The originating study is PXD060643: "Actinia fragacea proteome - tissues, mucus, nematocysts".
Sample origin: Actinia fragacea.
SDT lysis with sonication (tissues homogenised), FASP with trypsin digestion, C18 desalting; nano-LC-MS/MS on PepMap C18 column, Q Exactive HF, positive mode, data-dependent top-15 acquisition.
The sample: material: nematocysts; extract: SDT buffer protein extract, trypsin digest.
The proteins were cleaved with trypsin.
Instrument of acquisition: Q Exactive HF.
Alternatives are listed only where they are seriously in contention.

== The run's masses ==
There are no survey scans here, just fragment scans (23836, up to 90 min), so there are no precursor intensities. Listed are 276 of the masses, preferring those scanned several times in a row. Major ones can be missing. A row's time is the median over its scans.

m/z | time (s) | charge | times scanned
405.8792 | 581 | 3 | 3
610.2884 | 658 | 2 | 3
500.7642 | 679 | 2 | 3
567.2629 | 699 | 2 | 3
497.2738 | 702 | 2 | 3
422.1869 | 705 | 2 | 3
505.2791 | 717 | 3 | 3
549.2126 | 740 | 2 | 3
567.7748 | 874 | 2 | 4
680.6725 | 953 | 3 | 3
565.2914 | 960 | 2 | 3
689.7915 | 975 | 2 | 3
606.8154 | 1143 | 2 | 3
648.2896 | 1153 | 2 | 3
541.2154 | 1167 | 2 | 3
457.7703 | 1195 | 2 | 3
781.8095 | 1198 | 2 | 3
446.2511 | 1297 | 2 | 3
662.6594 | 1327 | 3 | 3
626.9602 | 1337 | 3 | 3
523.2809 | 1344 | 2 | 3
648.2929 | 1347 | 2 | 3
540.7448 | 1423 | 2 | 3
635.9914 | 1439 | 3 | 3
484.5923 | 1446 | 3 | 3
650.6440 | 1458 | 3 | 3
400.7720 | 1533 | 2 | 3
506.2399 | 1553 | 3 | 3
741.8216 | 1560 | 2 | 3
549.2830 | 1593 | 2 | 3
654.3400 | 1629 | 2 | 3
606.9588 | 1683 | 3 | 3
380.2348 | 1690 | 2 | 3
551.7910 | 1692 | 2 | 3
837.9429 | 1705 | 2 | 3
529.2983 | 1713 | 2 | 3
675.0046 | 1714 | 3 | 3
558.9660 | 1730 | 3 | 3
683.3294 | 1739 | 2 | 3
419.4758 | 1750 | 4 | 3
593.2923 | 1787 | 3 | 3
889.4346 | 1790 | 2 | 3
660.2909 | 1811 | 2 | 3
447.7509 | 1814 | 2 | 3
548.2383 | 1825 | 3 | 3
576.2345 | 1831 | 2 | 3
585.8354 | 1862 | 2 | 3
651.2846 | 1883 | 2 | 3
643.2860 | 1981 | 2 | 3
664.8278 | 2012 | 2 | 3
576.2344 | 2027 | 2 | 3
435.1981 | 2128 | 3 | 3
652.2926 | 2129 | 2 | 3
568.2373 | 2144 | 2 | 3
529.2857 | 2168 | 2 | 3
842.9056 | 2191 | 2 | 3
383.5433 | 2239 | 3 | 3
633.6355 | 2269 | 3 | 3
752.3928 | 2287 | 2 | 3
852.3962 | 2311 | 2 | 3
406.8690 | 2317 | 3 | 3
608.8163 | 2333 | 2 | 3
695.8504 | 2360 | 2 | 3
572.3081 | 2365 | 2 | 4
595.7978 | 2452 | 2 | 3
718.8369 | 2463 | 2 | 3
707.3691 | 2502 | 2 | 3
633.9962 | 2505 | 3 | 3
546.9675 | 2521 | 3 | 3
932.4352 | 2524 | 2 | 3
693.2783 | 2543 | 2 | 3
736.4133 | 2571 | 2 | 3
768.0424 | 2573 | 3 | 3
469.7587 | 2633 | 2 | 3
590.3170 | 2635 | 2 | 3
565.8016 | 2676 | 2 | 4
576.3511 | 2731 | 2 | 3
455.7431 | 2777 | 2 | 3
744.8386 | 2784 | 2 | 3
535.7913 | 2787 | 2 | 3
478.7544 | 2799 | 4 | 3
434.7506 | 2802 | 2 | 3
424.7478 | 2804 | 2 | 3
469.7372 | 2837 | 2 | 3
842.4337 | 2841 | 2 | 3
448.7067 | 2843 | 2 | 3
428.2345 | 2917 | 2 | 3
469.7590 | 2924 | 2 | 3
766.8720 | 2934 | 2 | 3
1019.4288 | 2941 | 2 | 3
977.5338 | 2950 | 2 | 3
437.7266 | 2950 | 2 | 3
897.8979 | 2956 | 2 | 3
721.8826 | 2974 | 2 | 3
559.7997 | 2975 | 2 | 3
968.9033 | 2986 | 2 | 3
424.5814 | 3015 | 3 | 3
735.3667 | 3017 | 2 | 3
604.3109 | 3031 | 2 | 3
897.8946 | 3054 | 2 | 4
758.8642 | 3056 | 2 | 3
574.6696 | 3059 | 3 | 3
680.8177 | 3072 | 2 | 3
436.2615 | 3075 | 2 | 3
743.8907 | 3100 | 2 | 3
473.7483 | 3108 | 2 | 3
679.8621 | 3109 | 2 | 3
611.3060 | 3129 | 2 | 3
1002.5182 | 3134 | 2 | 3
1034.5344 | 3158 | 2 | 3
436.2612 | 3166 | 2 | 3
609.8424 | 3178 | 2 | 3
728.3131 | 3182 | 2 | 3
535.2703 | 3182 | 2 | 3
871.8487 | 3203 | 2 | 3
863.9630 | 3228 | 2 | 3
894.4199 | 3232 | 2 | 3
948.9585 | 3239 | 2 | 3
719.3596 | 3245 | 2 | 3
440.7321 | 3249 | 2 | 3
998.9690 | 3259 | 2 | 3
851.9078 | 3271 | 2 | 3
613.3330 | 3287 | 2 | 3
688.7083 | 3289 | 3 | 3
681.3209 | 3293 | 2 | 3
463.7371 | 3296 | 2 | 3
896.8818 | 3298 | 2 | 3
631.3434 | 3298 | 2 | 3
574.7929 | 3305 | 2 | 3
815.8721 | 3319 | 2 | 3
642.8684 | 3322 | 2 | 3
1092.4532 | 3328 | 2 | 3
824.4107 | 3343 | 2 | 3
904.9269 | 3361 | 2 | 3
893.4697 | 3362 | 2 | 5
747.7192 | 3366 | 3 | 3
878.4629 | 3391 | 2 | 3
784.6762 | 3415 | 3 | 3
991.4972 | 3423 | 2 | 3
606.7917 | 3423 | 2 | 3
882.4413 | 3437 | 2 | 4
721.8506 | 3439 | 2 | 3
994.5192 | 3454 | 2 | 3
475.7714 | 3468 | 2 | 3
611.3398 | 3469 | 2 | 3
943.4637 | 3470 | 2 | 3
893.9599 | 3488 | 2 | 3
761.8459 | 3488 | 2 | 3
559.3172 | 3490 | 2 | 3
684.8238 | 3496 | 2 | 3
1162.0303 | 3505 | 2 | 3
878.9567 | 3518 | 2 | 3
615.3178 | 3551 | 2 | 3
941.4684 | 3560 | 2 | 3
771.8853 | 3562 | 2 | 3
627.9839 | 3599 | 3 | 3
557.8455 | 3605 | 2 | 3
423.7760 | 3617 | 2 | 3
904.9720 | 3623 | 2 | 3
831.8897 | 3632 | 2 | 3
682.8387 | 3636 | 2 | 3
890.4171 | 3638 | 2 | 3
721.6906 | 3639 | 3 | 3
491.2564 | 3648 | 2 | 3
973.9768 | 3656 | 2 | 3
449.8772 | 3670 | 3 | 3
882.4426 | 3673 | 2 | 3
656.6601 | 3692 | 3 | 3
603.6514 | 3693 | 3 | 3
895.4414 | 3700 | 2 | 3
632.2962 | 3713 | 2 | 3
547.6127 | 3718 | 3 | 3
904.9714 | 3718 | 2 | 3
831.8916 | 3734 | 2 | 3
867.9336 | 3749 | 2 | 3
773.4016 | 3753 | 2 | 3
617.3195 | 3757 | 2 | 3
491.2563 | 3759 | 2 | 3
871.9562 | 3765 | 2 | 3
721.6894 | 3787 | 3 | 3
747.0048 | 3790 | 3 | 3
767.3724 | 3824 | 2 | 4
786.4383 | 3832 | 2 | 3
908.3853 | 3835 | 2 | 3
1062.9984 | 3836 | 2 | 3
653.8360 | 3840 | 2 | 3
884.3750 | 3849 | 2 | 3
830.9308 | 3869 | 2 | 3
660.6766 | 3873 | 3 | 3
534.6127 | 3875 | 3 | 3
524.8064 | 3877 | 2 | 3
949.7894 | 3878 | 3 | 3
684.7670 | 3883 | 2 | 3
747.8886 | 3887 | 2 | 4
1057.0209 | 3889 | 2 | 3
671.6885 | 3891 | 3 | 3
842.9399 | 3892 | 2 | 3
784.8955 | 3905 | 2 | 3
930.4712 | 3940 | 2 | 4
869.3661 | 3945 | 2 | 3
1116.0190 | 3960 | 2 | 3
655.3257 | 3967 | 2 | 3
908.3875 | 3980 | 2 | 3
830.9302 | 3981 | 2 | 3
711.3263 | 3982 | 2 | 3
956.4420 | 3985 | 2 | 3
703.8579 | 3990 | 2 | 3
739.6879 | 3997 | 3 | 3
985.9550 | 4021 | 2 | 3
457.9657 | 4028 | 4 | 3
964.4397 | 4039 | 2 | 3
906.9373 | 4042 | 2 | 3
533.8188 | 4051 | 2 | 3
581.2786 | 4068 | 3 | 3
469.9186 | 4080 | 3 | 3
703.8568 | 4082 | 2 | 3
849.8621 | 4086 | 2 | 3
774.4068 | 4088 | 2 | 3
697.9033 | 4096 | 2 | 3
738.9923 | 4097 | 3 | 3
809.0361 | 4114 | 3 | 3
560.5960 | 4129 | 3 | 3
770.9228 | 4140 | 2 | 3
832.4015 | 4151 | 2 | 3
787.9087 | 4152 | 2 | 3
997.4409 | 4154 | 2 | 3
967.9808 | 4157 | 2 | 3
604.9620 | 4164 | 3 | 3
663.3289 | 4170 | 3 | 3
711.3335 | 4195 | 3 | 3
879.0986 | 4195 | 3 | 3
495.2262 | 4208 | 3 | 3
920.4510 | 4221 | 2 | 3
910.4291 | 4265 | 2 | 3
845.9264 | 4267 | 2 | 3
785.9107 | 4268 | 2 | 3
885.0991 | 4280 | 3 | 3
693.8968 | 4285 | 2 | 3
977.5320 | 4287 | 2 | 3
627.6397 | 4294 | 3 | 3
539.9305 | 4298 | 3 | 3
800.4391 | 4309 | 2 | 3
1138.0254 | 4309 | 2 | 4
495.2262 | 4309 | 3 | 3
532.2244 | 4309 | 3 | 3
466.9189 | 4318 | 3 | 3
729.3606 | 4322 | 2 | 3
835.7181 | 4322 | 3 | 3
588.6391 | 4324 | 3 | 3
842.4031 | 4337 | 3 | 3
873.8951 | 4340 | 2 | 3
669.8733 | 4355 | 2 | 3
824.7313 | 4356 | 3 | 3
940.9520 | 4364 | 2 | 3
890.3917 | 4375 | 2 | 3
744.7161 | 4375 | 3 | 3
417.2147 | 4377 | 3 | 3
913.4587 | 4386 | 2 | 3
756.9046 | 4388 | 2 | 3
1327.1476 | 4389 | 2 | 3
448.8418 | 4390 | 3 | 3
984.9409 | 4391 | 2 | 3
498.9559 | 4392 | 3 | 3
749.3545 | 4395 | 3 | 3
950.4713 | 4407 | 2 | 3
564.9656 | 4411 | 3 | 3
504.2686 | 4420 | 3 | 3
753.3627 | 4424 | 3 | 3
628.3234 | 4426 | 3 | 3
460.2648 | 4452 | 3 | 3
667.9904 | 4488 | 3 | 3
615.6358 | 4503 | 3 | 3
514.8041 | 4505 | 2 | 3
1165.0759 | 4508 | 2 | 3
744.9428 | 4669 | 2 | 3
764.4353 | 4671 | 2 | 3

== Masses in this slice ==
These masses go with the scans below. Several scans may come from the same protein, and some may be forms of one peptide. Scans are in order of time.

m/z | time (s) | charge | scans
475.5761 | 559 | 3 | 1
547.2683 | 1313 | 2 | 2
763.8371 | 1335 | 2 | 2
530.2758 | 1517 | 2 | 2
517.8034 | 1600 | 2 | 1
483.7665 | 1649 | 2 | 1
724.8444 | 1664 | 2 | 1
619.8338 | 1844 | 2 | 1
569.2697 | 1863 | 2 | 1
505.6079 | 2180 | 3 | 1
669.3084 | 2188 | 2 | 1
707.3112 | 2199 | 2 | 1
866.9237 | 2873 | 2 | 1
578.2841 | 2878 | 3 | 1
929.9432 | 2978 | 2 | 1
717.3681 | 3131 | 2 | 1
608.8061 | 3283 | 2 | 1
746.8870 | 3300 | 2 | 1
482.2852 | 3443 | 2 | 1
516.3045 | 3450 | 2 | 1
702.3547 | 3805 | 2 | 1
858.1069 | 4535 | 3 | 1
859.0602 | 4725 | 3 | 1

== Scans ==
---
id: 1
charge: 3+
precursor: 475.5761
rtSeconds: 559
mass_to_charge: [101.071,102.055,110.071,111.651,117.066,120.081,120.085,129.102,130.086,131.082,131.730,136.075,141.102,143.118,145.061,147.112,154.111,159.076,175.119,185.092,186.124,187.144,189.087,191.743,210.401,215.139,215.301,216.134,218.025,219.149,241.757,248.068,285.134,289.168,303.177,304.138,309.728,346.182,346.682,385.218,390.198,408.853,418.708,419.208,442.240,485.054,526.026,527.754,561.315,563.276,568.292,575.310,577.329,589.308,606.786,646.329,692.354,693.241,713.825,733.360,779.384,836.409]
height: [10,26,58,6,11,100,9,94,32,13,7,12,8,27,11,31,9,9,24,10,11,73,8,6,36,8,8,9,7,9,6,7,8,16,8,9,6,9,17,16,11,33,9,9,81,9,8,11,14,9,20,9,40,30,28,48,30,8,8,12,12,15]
Hits: not identified

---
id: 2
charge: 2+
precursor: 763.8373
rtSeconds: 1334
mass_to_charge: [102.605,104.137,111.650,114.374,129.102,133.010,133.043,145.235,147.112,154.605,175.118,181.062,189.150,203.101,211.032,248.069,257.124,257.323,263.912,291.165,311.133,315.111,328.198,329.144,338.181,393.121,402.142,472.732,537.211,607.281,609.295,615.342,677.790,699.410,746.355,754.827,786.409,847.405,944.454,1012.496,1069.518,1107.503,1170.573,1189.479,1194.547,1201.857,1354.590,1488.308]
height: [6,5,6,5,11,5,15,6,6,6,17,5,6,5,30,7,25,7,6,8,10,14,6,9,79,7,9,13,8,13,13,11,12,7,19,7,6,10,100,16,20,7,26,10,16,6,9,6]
Hits:
1. ATC(+57.02)SYPTHGVDYR (prob. 0.99)
Source protein: Uncharacterized protein LOC116297044 isoform X2 (LOC116297044, A0A6P8I0H6, Actinia tenebrosa)
Fragment matches: {"175.118": "y1", "338.181": "y2", "609.295": "y5", "746.355": "y6", "847.405": "y7", "944.454": "y8", "472.732": "y8++", "1194.547": "y10", "1354.590": "y11", "677.790": "y11++", "1189.479": "b11", "315.111": "b3-H2O", "402.142": "b4-H2O", "754.827": "prec-H2O++", "248.069": "internal C(+57.02)S", "607.281": "internal PTHGVD", "133.043": "imm. C(cam)"}

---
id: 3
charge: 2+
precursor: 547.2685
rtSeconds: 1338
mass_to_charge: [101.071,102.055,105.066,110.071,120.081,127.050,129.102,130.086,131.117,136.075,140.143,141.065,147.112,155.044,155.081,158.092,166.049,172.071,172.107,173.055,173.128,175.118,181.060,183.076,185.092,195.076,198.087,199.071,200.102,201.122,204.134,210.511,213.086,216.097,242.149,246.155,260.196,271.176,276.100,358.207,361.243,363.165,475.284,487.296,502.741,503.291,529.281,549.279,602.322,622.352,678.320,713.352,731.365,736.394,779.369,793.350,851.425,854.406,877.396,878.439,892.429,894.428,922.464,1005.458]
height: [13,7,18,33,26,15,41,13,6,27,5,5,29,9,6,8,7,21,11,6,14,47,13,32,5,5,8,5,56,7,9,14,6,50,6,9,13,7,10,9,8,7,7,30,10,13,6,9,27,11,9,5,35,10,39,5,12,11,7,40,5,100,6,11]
Hits:
1. AQYEDQLAR (prob. 0.95)
2. AQYEDIAQR (prob. 0.05)
Different peptides fit this precursor.
Source protein: ATPase family AAA domain-containing protein 3-like (LOC116308275, A0A6P8JDE1, Actinia tenebrosa)
Fragment matches (first sequence): {"175.118": "y1", "246.155": "y2", "487.296": "y4", "602.322": "y5", "731.365": "y6", "894.428": "y7", "200.102": "b2", "363.165": "b3", "158.092": "y1-NH3", "713.352": "y6-H2O", "877.396": "y7-NH3", "1005.458": "y8-NH3", "502.741": "y8-H2O++", "183.076": "b2-NH3", "172.107": "a2", "242.149": "internal QL", "101.071": "imm. Q", "102.055": "imm. E", "136.075": "imm. Y"}

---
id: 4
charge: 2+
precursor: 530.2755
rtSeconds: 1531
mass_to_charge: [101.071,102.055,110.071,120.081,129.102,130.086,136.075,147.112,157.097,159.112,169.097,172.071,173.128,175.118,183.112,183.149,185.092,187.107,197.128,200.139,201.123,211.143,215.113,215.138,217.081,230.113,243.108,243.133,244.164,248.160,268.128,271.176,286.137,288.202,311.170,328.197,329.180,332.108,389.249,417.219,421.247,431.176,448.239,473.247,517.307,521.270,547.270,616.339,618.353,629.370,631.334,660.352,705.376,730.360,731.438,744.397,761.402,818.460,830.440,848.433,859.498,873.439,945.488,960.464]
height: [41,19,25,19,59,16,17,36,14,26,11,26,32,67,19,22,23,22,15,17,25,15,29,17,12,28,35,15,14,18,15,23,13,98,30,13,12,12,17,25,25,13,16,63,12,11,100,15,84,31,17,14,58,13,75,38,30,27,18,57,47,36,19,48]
Hits:
1. VSEDVLNQR (prob. 0.99)
Source protein: Ankyrin repeat domain-containing protein 13D-like (LOC116297790, A0A6P8IB23, Actinia tenebrosa)
Fragment matches: {"175.118": "y1", "417.219": "y3", "629.370": "y5", "744.397": "y6", "873.439": "y7", "960.464": "y8", "187.107": "b2", "431.176": "b4", "169.097": "b2-H2O", "159.112": "a2", "521.270": "prec-H2O++", "101.071": "imm. Q", "102.055": "imm. E"}
Probable second peptide in the scan: VTQITQTIR (2+, m/z 530.31): b2 201.123, y2 288.202, b3 329.180, y3 389.249, y4 517.307, y5 618.353, y6 731.438, y7 859.498

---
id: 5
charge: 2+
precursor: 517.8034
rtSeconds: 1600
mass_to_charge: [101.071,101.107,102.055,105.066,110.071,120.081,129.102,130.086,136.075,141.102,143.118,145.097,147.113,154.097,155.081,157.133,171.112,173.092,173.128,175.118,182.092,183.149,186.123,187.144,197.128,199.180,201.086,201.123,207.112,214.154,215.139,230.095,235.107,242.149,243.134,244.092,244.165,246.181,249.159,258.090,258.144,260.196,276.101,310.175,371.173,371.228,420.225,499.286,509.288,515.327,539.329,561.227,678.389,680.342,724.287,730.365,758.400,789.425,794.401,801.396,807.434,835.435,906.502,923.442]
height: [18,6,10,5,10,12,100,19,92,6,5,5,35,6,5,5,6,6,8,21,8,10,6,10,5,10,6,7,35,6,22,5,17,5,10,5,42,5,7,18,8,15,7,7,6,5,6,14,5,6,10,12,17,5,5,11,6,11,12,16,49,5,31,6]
Hits:
1. KVEYINIR (prob. 0.99)
Source protein: Uncharacterized protein LOC116297044 isoform X2 (LOC116297044, A0A6P8I0H6, Actinia tenebrosa)
Fragment matches: {"175.118": "y1", "515.327": "y4", "678.389": "y5", "807.434": "y6", "906.502": "y7", "789.425": "y6-H2O", "101.107": "a1", "509.288": "prec-NH3++", "102.055": "imm. E", "136.075": "imm. Y"}

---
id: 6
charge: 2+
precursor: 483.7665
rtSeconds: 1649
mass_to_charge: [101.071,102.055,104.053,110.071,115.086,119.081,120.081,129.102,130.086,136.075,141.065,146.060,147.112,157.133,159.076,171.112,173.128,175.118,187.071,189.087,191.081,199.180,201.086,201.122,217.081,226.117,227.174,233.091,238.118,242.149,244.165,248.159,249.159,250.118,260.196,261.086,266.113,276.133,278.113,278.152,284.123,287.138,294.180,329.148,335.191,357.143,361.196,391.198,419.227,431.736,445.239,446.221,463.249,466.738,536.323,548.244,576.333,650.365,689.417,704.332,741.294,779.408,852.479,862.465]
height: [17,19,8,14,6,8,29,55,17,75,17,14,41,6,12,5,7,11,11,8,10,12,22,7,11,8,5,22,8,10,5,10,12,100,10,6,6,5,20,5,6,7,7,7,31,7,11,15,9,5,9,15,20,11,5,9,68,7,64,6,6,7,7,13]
Hits:
1. NYLLQSTK (prob. 0.99)
Source protein: Vacuolar protein sorting-associated protein 35 (LOC116306444, A0A6P8IYX6, Actinia tenebrosa)
Fragment matches: {"147.112": "y1", "248.159": "y2", "335.191": "y3", "463.249": "y4", "576.333": "y5", "689.417": "y6", "852.479": "y7", "278.113": "b2", "391.198": "b3", "129.102": "y1-H2O", "130.086": "y1-NH3", "445.239": "y4-H2O", "446.221": "y4-NH3", "261.086": "b2-NH3", "250.118": "a2", "189.087": "internal ST", "199.180": "internal LL-CO", "227.174": "internal LL", "242.149": "internal LQ", "101.071": "imm. Q", "136.075": "imm. Y"}

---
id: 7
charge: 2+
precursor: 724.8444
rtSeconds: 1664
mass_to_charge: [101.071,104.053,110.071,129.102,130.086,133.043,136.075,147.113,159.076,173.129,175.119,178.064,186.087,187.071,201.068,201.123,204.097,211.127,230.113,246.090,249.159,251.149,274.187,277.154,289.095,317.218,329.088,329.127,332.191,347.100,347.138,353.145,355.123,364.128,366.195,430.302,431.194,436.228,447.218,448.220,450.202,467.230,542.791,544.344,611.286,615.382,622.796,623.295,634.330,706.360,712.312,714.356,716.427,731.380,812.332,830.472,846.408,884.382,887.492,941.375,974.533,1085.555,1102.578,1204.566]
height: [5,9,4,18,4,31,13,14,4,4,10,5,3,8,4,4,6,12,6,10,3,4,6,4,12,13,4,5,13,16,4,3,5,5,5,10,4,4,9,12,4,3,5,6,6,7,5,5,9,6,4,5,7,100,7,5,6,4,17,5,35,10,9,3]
Hits:
1. DAC(+57.02)QSGNTANIGLK (prob. 0.99)
Source protein: Ras-related protein Rab-36 (LOC116287270, A0A6P8H2D5, Actinia tenebrosa)
Fragment matches: {"147.113": "y1", "317.218": "y3", "430.302": "y4", "544.344": "y5", "615.382": "y6", "716.427": "y7", "830.472": "y8", "887.492": "y9", "974.533": "y10", "1102.578": "y11", "187.071": "b2", "347.100": "b3", "129.102": "y1-H2O", "130.086": "y1-NH3", "1085.555": "y11-NH3", "542.791": "y11-H2O++", "623.295": "y12-NH3++", "329.088": "b3-H2O", "159.076": "a2", "101.071": "imm. Q", "133.043": "imm. C(cam)"}
Probable second peptide in the scan: MNTQQDPPTFNR (2+, m/z 724.83): y1 175.119, b2 246.090, b3 347.138, y3 436.228, y5 634.330, y6 731.380, y7 846.408

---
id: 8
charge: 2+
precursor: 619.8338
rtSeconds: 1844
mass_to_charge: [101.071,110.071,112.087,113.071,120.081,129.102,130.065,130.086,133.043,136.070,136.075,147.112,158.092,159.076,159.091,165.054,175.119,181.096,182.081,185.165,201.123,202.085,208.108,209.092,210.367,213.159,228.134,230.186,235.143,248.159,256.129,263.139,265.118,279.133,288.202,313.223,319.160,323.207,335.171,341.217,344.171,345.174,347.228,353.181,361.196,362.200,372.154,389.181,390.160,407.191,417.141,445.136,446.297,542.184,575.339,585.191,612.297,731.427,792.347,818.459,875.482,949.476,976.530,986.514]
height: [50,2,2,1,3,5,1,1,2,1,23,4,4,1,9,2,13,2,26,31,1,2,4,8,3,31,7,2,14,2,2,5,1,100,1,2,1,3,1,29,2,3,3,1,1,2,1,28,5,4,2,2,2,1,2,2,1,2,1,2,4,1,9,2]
Hits:
1. VYTGSGVEVVTK (prob. 0.90)
Source protein: Ankyrin repeat domain-containing protein 13D-like (LOC116297790, A0A6P8IB23, Actinia tenebrosa)
Fragment matches: {"147.112": "y1", "248.159": "y2", "347.228": "y3", "446.297": "y4", "575.339": "y5", "731.427": "y7", "818.459": "y8", "875.482": "y9", "976.530": "y10", "263.139": "b2", "129.102": "y1-H2O", "130.086": "y1-NH3", "235.143": "a2", "136.075": "imm. Y"}

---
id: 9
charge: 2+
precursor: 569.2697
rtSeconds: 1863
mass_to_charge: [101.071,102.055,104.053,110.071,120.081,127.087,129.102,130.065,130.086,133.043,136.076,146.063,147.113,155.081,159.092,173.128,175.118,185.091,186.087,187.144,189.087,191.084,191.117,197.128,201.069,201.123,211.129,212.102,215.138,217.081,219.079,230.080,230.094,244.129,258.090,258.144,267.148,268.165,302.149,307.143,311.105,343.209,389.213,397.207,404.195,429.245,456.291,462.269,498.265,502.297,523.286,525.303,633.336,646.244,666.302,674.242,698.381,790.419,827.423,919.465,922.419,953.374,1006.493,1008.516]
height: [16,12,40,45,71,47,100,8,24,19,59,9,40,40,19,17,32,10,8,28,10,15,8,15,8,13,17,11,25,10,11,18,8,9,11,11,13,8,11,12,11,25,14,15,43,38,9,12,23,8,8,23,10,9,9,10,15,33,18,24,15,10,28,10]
Hits:
1. MSEGYNLPAR (prob. 0.90)
Source protein: Protein GDAP2 homolog (LOC116305320, A0A6P8IVP9, Actinia tenebrosa)
Fragment matches: {"175.118": "y1", "343.209": "y3", "456.291": "y4", "790.419": "y7", "919.465": "y8", "1006.493": "y9", "219.079": "b2", "201.069": "b2-H2O", "191.084": "a2", "102.055": "imm. E", "104.053": "imm. M", "136.076": "imm. Y"}

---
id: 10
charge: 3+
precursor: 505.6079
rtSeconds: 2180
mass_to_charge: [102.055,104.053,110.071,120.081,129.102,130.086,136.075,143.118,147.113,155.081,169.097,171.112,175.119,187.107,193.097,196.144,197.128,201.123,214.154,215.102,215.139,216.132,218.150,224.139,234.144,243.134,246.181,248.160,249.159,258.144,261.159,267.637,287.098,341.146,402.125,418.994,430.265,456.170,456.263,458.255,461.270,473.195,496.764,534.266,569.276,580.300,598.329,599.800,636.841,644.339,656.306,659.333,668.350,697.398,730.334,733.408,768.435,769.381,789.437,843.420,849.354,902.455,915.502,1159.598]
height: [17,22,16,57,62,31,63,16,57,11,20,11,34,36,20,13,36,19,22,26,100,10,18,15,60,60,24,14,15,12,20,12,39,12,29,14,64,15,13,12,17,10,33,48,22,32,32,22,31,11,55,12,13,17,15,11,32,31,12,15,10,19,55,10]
Hits:
1. LEIGSIDKNN(+0.98)PVSK (prob. 0.60)
2. LEIGSIDKN(+0.98)NPVSK (prob. 0.35)
Too few site-determining ions to place the modification firmly.
Source protein: Vacuolar protein sorting-associated protein 35 (LOC116306444, A0A6P8IYX6, Actinia tenebrosa)
Fragment matches (first sequence): {"147.113": "y1", "234.144": "y2", "430.265": "y4", "659.333": "y6", "902.455": "y8", "1159.598": "y11", "580.300": "y11++", "636.841": "y12++", "243.134": "b2", "129.102": "y1-H2O", "130.086": "y1-NH3", "216.132": "y2-H2O", "534.266": "b10-H2O++", "215.139": "a2", "258.144": "internal IGS", "473.195": "internal DKNN(+0.98)", "102.055": "imm. E"}

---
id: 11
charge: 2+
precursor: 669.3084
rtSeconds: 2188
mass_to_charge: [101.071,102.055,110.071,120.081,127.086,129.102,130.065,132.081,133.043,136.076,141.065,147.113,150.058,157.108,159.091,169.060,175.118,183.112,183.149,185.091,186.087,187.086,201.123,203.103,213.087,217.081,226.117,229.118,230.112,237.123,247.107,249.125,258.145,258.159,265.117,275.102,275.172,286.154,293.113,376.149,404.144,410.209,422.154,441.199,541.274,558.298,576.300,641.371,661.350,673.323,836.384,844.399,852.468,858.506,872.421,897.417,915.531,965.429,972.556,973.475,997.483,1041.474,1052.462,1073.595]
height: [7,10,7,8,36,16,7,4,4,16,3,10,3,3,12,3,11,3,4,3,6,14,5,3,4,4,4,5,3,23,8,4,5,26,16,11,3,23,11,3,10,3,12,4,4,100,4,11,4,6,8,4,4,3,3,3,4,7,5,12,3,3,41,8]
Hits:
1. VWSEYDPGATGR (prob. 0.99)
Source protein: Probable voltage-dependent R-type calcium channel subunit alpha-1E (LOC116298203, A0A6P8I4Q1, Actinia tenebrosa)
Fragment matches: {"175.118": "y1", "558.298": "y6", "673.323": "y7", "836.384": "y8", "965.429": "y9", "1052.462": "y10", "286.154": "b2", "157.108": "y1-H2O", "541.274": "y6-NH3", "258.159": "a2", "185.091": "internal DP-CO", "213.087": "internal DP", "217.081": "internal SE", "226.117": "internal PGA", "230.112": "internal GAT", "265.117": "internal EY-CO", "275.102": "internal EY-H2O", "293.113": "internal EY", "376.149": "internal YDP", "102.055": "imm. E", "136.076": "imm. Y", "159.091": "imm. W"}

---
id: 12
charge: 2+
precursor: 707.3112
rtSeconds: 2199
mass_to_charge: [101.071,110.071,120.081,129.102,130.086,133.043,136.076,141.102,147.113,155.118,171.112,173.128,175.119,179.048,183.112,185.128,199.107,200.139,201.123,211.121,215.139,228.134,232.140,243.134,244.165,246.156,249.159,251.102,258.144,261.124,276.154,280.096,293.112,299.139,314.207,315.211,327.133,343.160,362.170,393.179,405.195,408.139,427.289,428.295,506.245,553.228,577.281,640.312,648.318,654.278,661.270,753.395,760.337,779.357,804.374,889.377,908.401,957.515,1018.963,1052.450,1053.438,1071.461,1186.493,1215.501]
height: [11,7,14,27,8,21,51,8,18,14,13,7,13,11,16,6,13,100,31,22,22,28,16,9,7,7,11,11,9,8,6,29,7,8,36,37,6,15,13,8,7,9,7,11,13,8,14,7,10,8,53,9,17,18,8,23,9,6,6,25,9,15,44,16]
Hits:
1. TPYYEVPGC(+57.02)DGR (prob. 0.99)
Source protein: Venom phosphodiesterase-like (LOC116288875, A0A6P8HG91, Actinia tenebrosa)
Fragment matches: {"175.119": "y1", "232.140": "y2", "661.270": "y6", "760.337": "y7", "889.377": "y8", "1052.450": "y9", "1215.501": "y10", "199.107": "b2", "362.170": "b3", "654.278": "b5", "171.112": "a2", "553.228": "internal PYYE", "133.043": "imm. C(cam)", "136.076": "imm. Y"}

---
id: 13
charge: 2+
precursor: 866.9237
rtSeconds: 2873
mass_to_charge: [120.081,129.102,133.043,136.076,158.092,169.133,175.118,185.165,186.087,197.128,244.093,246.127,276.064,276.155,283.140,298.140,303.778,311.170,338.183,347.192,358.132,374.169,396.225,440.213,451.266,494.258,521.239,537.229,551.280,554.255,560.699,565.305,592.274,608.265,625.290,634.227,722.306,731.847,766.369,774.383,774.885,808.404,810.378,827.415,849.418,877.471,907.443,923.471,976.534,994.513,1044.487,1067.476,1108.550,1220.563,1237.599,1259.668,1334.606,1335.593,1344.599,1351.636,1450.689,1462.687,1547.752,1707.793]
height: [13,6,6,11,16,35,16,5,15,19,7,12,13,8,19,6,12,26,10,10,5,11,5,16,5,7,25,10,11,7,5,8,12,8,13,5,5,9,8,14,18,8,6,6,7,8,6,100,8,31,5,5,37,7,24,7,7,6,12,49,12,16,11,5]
Hits:
1. NAPVNENAPNFNIYR (prob. 0.50)
2. NAPVNENAPNFNLYR (prob. 0.50)
The I/L forms fit the peaks equally well.
Source protein: Uncharacterized protein LOC116297044 isoform X2 (LOC116297044, A0A6P8I0H6, Actinia tenebrosa)
Fragment matches (first sequence): {"175.118": "y1", "338.183": "y2", "451.266": "y3", "565.305": "y4", "923.471": "y7", "994.513": "y8", "1108.550": "y9", "1237.599": "y10", "1351.636": "y11", "1450.689": "y12", "1547.752": "y13", "774.383": "y13++", "186.087": "b2", "283.140": "b3", "625.290": "b6", "810.378": "b8", "907.443": "b9", "1220.563": "y10-NH3", "1334.606": "y11-NH3", "608.265": "b6-NH3", "722.306": "b7-NH3", "158.092": "a2", "169.133": "internal PV-CO", "197.128": "internal PV", "244.093": "internal NE", "311.170": "internal PVN", "440.213": "internal PVNE", "554.255": "internal PVNEN", "120.081": "imm. F", "136.076": "imm. Y", "774.885": "y13++ M+1"}

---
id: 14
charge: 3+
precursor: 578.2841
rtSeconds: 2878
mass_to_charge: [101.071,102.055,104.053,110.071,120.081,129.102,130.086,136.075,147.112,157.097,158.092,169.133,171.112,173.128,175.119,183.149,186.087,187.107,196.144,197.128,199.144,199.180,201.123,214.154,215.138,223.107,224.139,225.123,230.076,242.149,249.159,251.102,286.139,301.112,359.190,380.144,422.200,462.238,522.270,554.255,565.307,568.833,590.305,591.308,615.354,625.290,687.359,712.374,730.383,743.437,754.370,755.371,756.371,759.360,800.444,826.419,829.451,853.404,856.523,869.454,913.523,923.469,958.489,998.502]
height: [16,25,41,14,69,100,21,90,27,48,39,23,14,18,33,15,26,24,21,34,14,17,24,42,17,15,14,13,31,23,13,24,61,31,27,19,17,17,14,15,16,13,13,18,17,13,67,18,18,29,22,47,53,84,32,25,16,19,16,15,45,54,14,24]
Hits:
1. NAPVNENAPNFNIYR (prob. 0.50)
2. NAPVNENAPNFNLYR (prob. 0.50)
The I/L forms fit the peaks equally well.
Source protein: Uncharacterized protein LOC116297044 isoform X2 (LOC116297044, A0A6P8I0H6, Actinia tenebrosa)
Fragment matches (first sequence): {"175.119": "y1", "565.307": "y4", "712.374": "y5", "826.419": "y6", "923.469": "y7", "462.238": "y7++", "186.087": "b2", "625.290": "b6", "158.092": "a2", "554.255": "internal PVNEN", "102.055": "imm. E", "120.081": "imm. F", "136.075": "imm. Y"}

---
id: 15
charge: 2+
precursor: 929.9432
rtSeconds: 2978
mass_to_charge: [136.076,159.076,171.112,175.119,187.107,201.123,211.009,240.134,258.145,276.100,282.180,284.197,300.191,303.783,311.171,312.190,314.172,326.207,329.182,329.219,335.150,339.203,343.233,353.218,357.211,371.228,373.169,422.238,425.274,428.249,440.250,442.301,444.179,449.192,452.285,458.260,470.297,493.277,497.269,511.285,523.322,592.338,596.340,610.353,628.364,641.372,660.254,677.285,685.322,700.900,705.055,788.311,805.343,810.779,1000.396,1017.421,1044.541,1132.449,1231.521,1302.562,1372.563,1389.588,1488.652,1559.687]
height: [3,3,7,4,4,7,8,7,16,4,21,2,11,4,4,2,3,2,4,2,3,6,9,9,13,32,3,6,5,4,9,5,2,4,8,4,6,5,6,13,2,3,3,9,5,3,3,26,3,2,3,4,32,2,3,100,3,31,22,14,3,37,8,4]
Hits: unknown

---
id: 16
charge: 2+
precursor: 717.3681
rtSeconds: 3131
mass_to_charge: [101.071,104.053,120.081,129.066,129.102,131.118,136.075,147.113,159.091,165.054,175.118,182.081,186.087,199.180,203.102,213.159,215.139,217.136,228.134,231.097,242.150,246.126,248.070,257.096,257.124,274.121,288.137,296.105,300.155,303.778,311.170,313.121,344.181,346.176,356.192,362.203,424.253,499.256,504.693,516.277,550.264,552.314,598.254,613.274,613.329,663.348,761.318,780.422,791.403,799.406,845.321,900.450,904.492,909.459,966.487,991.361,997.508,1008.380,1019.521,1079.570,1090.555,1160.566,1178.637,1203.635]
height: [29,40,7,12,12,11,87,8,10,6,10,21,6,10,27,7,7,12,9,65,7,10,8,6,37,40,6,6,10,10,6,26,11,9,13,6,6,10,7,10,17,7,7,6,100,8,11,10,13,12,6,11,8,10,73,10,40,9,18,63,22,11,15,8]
Hits:
1. TEIADIQLSQMGK (prob. 0.99)
Source protein: Vacuolar-sorting protein SNF8 (LOC116306148, A0A6P8J358, Actinia tenebrosa)
Fragment matches: {"147.113": "y1", "550.264": "y5", "663.348": "y6", "791.403": "y7", "904.492": "y8", "1019.521": "y9", "1090.555": "y10", "1203.635": "y11", "231.097": "b2", "344.181": "b3", "129.102": "y1-H2O", "203.102": "a2", "300.155": "internal IAD", "101.071": "imm. Q", "104.053": "imm. M"}
Probable second peptide in the scan: AGQVLGEEVYTLR (2+, m/z 717.88): b2 129.066, y1 175.118, b3 257.124, b4 356.192, y4 552.314, y6 780.422, y8 966.487, y9 1079.570, y10 1178.637

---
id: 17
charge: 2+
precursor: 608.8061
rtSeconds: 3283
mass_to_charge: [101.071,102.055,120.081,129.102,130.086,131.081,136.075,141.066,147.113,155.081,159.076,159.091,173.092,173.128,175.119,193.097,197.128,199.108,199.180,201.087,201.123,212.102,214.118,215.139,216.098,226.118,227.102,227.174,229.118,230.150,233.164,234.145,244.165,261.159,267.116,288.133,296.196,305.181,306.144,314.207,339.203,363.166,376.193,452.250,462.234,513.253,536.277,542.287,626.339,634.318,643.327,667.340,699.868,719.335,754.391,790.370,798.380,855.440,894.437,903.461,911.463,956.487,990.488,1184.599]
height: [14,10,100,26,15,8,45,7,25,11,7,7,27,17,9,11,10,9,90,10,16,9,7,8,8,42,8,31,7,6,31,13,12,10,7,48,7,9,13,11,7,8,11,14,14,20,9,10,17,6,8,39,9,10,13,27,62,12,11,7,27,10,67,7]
Hits:
1. GTFLMSQFASK (prob. 0.99)
Source protein: (3R)-3-hydroxyacyl-CoA dehydrogenase (LOC116304234, A0A6P8IUC2, Actinia tenebrosa)
Fragment matches: {"147.113": "y1", "234.145": "y2", "305.181": "y3", "452.250": "y4", "667.340": "y6", "798.380": "y7", "911.463": "y8", "159.076": "b2", "306.144": "b3", "129.102": "y1-H2O", "130.086": "y1-NH3", "894.437": "y8-NH3", "141.066": "b2-H2O", "288.133": "b3-H2O", "131.081": "a2", "363.166": "internal SQF", "101.071": "imm. Q", "120.081": "imm. F"}
Probable second peptide in the scan: LISLAEQWEK (2+, m/z 608.83): b2 227.174, b3 314.207, y3 462.234, y5 719.335, y6 790.370, y7 903.461, y8 990.488

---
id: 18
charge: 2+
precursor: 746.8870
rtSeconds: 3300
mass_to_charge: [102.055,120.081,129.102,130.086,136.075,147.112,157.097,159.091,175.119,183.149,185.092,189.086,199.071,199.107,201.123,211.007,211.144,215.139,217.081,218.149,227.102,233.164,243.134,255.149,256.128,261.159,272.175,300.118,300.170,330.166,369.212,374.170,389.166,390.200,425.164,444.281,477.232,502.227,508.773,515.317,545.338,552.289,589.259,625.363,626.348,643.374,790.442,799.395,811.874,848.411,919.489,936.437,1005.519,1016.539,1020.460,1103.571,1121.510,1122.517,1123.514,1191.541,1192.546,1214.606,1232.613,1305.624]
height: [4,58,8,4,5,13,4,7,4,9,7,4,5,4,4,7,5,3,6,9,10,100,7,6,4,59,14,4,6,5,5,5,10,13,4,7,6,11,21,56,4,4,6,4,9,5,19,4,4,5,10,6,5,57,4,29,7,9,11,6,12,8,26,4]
Hits:
1. FLESPEFQPSIAK (prob. 0.99)
Source protein: Serine/threonine protein phosphatase 2A regulatory subunit (LOC116288369, A0A6P8HEK3, Actinia tenebrosa)
Fragment matches: {"147.112": "y1", "218.149": "y2", "515.317": "y5", "643.374": "y6", "790.442": "y7", "919.489": "y8", "1016.539": "y9", "508.773": "y9++", "1103.571": "y10", "552.289": "y10++", "1232.613": "y11", "261.159": "b2", "390.200": "b3", "477.232": "b4", "129.102": "y1-H2O", "130.086": "y1-NH3", "201.123": "y2-NH3", "625.363": "y6-H2O", "626.348": "y6-NH3", "1214.606": "y11-H2O", "233.164": "a2", "157.097": "internal SP-CO", "185.092": "internal SP", "189.086": "internal ES-CO", "199.071": "internal ES-H2O", "199.107": "internal PE-CO", "215.139": "internal LE-CO", "217.081": "internal ES", "227.102": "internal PE", "243.134": "internal LE", "330.166": "internal LES", "369.212": "internal PSIA", "374.170": "internal PEF", "502.227": "internal PEFQ", "102.055": "imm. E", "120.081": "imm. F"}

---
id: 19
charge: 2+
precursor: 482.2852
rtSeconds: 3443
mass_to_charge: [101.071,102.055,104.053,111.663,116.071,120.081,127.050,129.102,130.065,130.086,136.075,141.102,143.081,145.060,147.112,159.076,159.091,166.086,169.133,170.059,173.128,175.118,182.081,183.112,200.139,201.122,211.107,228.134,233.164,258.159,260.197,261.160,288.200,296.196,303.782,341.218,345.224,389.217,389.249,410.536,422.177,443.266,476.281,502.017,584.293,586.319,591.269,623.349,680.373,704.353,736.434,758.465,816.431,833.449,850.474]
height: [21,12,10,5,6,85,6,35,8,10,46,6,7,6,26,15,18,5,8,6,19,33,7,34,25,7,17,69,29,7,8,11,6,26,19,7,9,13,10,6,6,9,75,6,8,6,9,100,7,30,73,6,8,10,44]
Hits:
1. LNLFSTIR (prob. 0.99)
Source protein: ATPase family AAA domain-containing protein 3-like (LOC116308275, A0A6P8JDE1, Actinia tenebrosa)
Fragment matches: {"175.118": "y1", "288.200": "y2", "389.249": "y3", "476.281": "y4", "623.349": "y5", "736.434": "y6", "850.474": "y7", "228.134": "b2", "341.218": "b3", "833.449": "y7-NH3", "211.107": "b2-NH3", "200.139": "a2", "233.164": "internal LF-CO", "261.160": "internal LF", "120.081": "imm. F"}

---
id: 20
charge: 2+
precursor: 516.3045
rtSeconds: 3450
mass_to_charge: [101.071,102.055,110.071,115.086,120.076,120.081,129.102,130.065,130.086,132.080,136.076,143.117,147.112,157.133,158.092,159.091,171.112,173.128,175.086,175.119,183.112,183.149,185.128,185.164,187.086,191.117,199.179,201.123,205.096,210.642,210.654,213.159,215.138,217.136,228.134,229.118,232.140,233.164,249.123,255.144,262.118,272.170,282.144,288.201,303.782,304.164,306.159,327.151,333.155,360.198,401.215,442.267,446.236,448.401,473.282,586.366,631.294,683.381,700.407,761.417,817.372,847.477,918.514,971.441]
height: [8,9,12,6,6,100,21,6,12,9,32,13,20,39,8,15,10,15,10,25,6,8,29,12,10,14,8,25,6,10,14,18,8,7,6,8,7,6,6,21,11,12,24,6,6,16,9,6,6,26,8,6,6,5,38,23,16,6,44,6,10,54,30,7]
Hits:
1. IAFNLLQGR (prob. 0.99)
Source protein: Voltage-dependent calcium channel subunit alpha-2/delta-1-like (LOC116291448, A0A6P8HPB9, Actinia tenebrosa)
Fragment matches: {"175.119": "y1", "232.140": "y2", "360.198": "y3", "473.282": "y4", "586.366": "y5", "700.407": "y6", "847.477": "y7", "918.514": "y8", "185.128": "b2", "446.236": "b4", "158.092": "y1-NH3", "683.381": "y6-NH3", "157.133": "a2", "228.134": "internal NL", "262.118": "internal FN", "333.155": "internal AFN", "101.071": "imm. Q", "120.081": "imm. F"}

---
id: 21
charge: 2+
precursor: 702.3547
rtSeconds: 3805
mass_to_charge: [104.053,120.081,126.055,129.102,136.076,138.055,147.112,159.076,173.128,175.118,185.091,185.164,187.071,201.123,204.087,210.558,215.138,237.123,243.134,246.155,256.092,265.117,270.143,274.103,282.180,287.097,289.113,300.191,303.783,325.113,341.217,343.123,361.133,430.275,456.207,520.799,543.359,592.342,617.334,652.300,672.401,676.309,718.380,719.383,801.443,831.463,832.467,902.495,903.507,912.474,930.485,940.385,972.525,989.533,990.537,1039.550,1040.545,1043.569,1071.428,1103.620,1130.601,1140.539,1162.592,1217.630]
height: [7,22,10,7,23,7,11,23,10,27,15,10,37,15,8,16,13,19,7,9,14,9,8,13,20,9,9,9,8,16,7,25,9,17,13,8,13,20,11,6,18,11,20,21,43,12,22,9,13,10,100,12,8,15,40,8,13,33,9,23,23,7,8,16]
Hits:
1. DASSIEEELALAR (prob. 0.99)
Source protein: Ankyrin repeat domain-containing protein 13D-like (LOC116297790, A0A6P8IB23, Actinia tenebrosa)
Fragment matches: {"175.118": "y1", "246.155": "y2", "430.275": "y4", "543.359": "y5", "672.401": "y6", "801.443": "y7", "930.485": "y8", "1043.569": "y9", "1130.601": "y10", "1217.630": "y11", "187.071": "b2", "274.103": "b3", "361.133": "b4", "912.474": "y8-H2O", "256.092": "b3-H2O", "343.123": "b4-H2O", "456.207": "b5-H2O", "1140.539": "b11-H2O", "159.076": "a2", "173.128": "internal SI-CO", "201.123": "internal SI", "215.138": "internal IE-CO", "243.134": "internal IE"}

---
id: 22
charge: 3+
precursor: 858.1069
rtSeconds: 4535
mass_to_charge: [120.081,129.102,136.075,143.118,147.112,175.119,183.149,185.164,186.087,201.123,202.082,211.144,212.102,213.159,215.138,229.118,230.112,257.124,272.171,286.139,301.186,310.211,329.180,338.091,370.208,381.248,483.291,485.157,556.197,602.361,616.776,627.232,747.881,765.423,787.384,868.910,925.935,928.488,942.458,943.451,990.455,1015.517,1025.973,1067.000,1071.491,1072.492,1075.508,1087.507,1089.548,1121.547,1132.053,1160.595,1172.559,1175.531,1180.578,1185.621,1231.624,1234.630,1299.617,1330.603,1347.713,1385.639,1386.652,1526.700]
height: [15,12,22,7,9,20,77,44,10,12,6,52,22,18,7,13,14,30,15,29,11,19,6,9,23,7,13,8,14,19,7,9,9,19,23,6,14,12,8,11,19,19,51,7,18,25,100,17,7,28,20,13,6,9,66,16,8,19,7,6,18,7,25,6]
Hits: no peptide assigned

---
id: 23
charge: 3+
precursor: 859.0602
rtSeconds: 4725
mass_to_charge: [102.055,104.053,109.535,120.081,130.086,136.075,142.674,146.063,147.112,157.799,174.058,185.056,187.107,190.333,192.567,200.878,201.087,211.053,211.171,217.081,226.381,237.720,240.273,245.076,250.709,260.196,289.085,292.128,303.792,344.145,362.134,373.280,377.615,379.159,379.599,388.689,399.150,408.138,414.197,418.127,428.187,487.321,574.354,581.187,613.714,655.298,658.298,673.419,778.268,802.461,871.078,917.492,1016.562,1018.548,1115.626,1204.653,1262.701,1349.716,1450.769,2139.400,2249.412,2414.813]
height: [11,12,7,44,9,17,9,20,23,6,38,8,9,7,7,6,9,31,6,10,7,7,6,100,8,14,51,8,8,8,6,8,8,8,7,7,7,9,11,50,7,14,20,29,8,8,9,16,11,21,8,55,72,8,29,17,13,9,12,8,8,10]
Hits:
1. (+42.01)-MDEYQSAEETSFVVDEVSNIIK (prob. 0.99)
Source protein: Dynein light chain Tctex-type 1 (LOC116292214, A0A6P8HRM8, Actinia tenebrosa)
Fragment matches: {"147.112": "y1", "260.196": "y2", "373.280": "y3", "487.321": "y4", "574.354": "y5", "673.419": "y6", "802.461": "y7", "917.492": "y8", "1016.562": "y9", "1115.626": "y10", "1262.701": "y11", "1349.716": "y12", "1450.769": "y13", "174.058": "b1", "289.085": "b2", "418.127": "b3", "581.187": "b4", "130.086": "y1-NH3", "778.268": "b6-H2O", "146.063": "a1", "187.107": "internal VS", "201.087": "internal AE", "217.081": "internal DE-CO", "245.076": "internal DE", "292.128": "internal YQ", "344.145": "internal VDE", "379.159": "internal YQS", "408.138": "internal DEY", "102.055": "imm. E", "104.053": "imm. M", "120.081": "imm. F", "136.075": "imm. Y"}

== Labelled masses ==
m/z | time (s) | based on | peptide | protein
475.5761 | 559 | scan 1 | not assigned | -
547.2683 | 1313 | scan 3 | AQYEDQLAR | ATPase family AAA domain-containing protein 3-like (A0A6P8JDE1)
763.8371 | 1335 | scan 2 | ATC(+57.02)SYPTHGVDYR | Uncharacterized protein LOC116297044 isoform X2 (A0A6P8I0H6)
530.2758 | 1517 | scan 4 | VSEDVLNQR | Ankyrin repeat domain-containing protein 13D-like (A0A6P8IB23)
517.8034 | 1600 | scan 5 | KVEYINIR | Uncharacterized protein LOC116297044 isoform X2 (A0A6P8I0H6)
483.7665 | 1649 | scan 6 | NYLLQSTK | Vacuolar protein sorting-associated protein 35 (A0A6P8IYX6)
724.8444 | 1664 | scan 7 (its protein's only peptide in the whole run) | DAC(+57.02)QSGNTANIGLK | Ras-related protein Rab-36 (A0A6P8H2D5) (rests on one peptide)
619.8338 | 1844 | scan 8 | VYTGSGVEVVTK | Ankyrin repeat domain-containing protein 13D-like (A0A6P8IB23)
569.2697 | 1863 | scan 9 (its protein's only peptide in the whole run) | MSEGYNLPAR | Protein GDAP2 homolog (A0A6P8IVP9) (rests on one peptide)
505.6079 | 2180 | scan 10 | LEIGSIDKNN(+0.98)PVSK (site uncertain) | Vacuolar protein sorting-associated protein 35 (A0A6P8IYX6)
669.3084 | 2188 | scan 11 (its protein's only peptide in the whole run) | VWSEYDPGATGR | Probable voltage-dependent R-type calcium channel subunit alpha-1E (A0A6P8I4Q1) (rests on one peptide)
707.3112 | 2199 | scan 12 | TPYYEVPGC(+57.02)DGR | Venom phosphodiesterase-like (A0A6P8HG91)
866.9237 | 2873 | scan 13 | NAPVNENAPNFNIYR (I or L uncertain) | Uncharacterized protein LOC116297044 isoform X2 (A0A6P8I0H6)
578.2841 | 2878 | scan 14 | NAPVNENAPNFNIYR (I or L uncertain) | Uncharacterized protein LOC116297044 isoform X2 (A0A6P8I0H6)
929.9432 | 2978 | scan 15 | not assigned | -
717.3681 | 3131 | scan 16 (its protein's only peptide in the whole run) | TEIADIQLSQMGK | Vacuolar-sorting protein SNF8 (A0A6P8J358) (rests on one peptide)
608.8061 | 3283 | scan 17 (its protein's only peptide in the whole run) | GTFLMSQFASK | (3R)-3-hydroxyacyl-CoA dehydrogenase (A0A6P8IUC2) (rests on one peptide)
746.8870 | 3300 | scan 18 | FLESPEFQPSIAK | Serine/threonine protein phosphatase 2A regulatory subunit (A0A6P8HEK3)
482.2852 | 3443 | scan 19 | LNLFSTIR | ATPase family AAA domain-containing protein 3-like (A0A6P8JDE1)
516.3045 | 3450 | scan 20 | IAFNLLQGR | Voltage-dependent calcium channel subunit alpha-2/delta-1-like (A0A6P8HPB9)
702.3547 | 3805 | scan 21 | DASSIEEELALAR | Ankyrin repeat domain-containing protein 13D-like (A0A6P8IB23)
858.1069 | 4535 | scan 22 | not assigned | -
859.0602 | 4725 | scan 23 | (+42.01)-MDEYQSAEETSFVVDEVSNIIK | Dynein light chain Tctex-type 1 (A0A6P8HRM8)

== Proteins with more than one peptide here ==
- Scans 2, 5, 13 and 14: 3 peptides of Uncharacterized protein LOC116297044 isoform X2 (LOC116297044, A0A6P8I0H6, Actinia tenebrosa). These scans cover residues 96-110, 128-140 and 163-170 of its 242 residues.
- Scans 3 and 19: 2 peptides of ATPase family AAA domain-containing protein 3-like (LOC116308275, A0A6P8JDE1, Actinia tenebrosa). These scans cover residues 136-144 and 297-304 of its 602 residues.
- Scans 4, 8 and 21: 3 peptides of Ankyrin repeat domain-containing protein 13D-like (LOC116297790, A0A6P8IB23, Actinia tenebrosa). These scans cover residues 35-47, 232-240 and 281-292 of its 634 residues.
- Scans 6 and 10: 2 peptides of Vacuolar protein sorting-associated protein 35 (LOC116306444, A0A6P8IYX6, Actinia tenebrosa). These scans cover residues 151-158 and 385-398 of its 798 residues.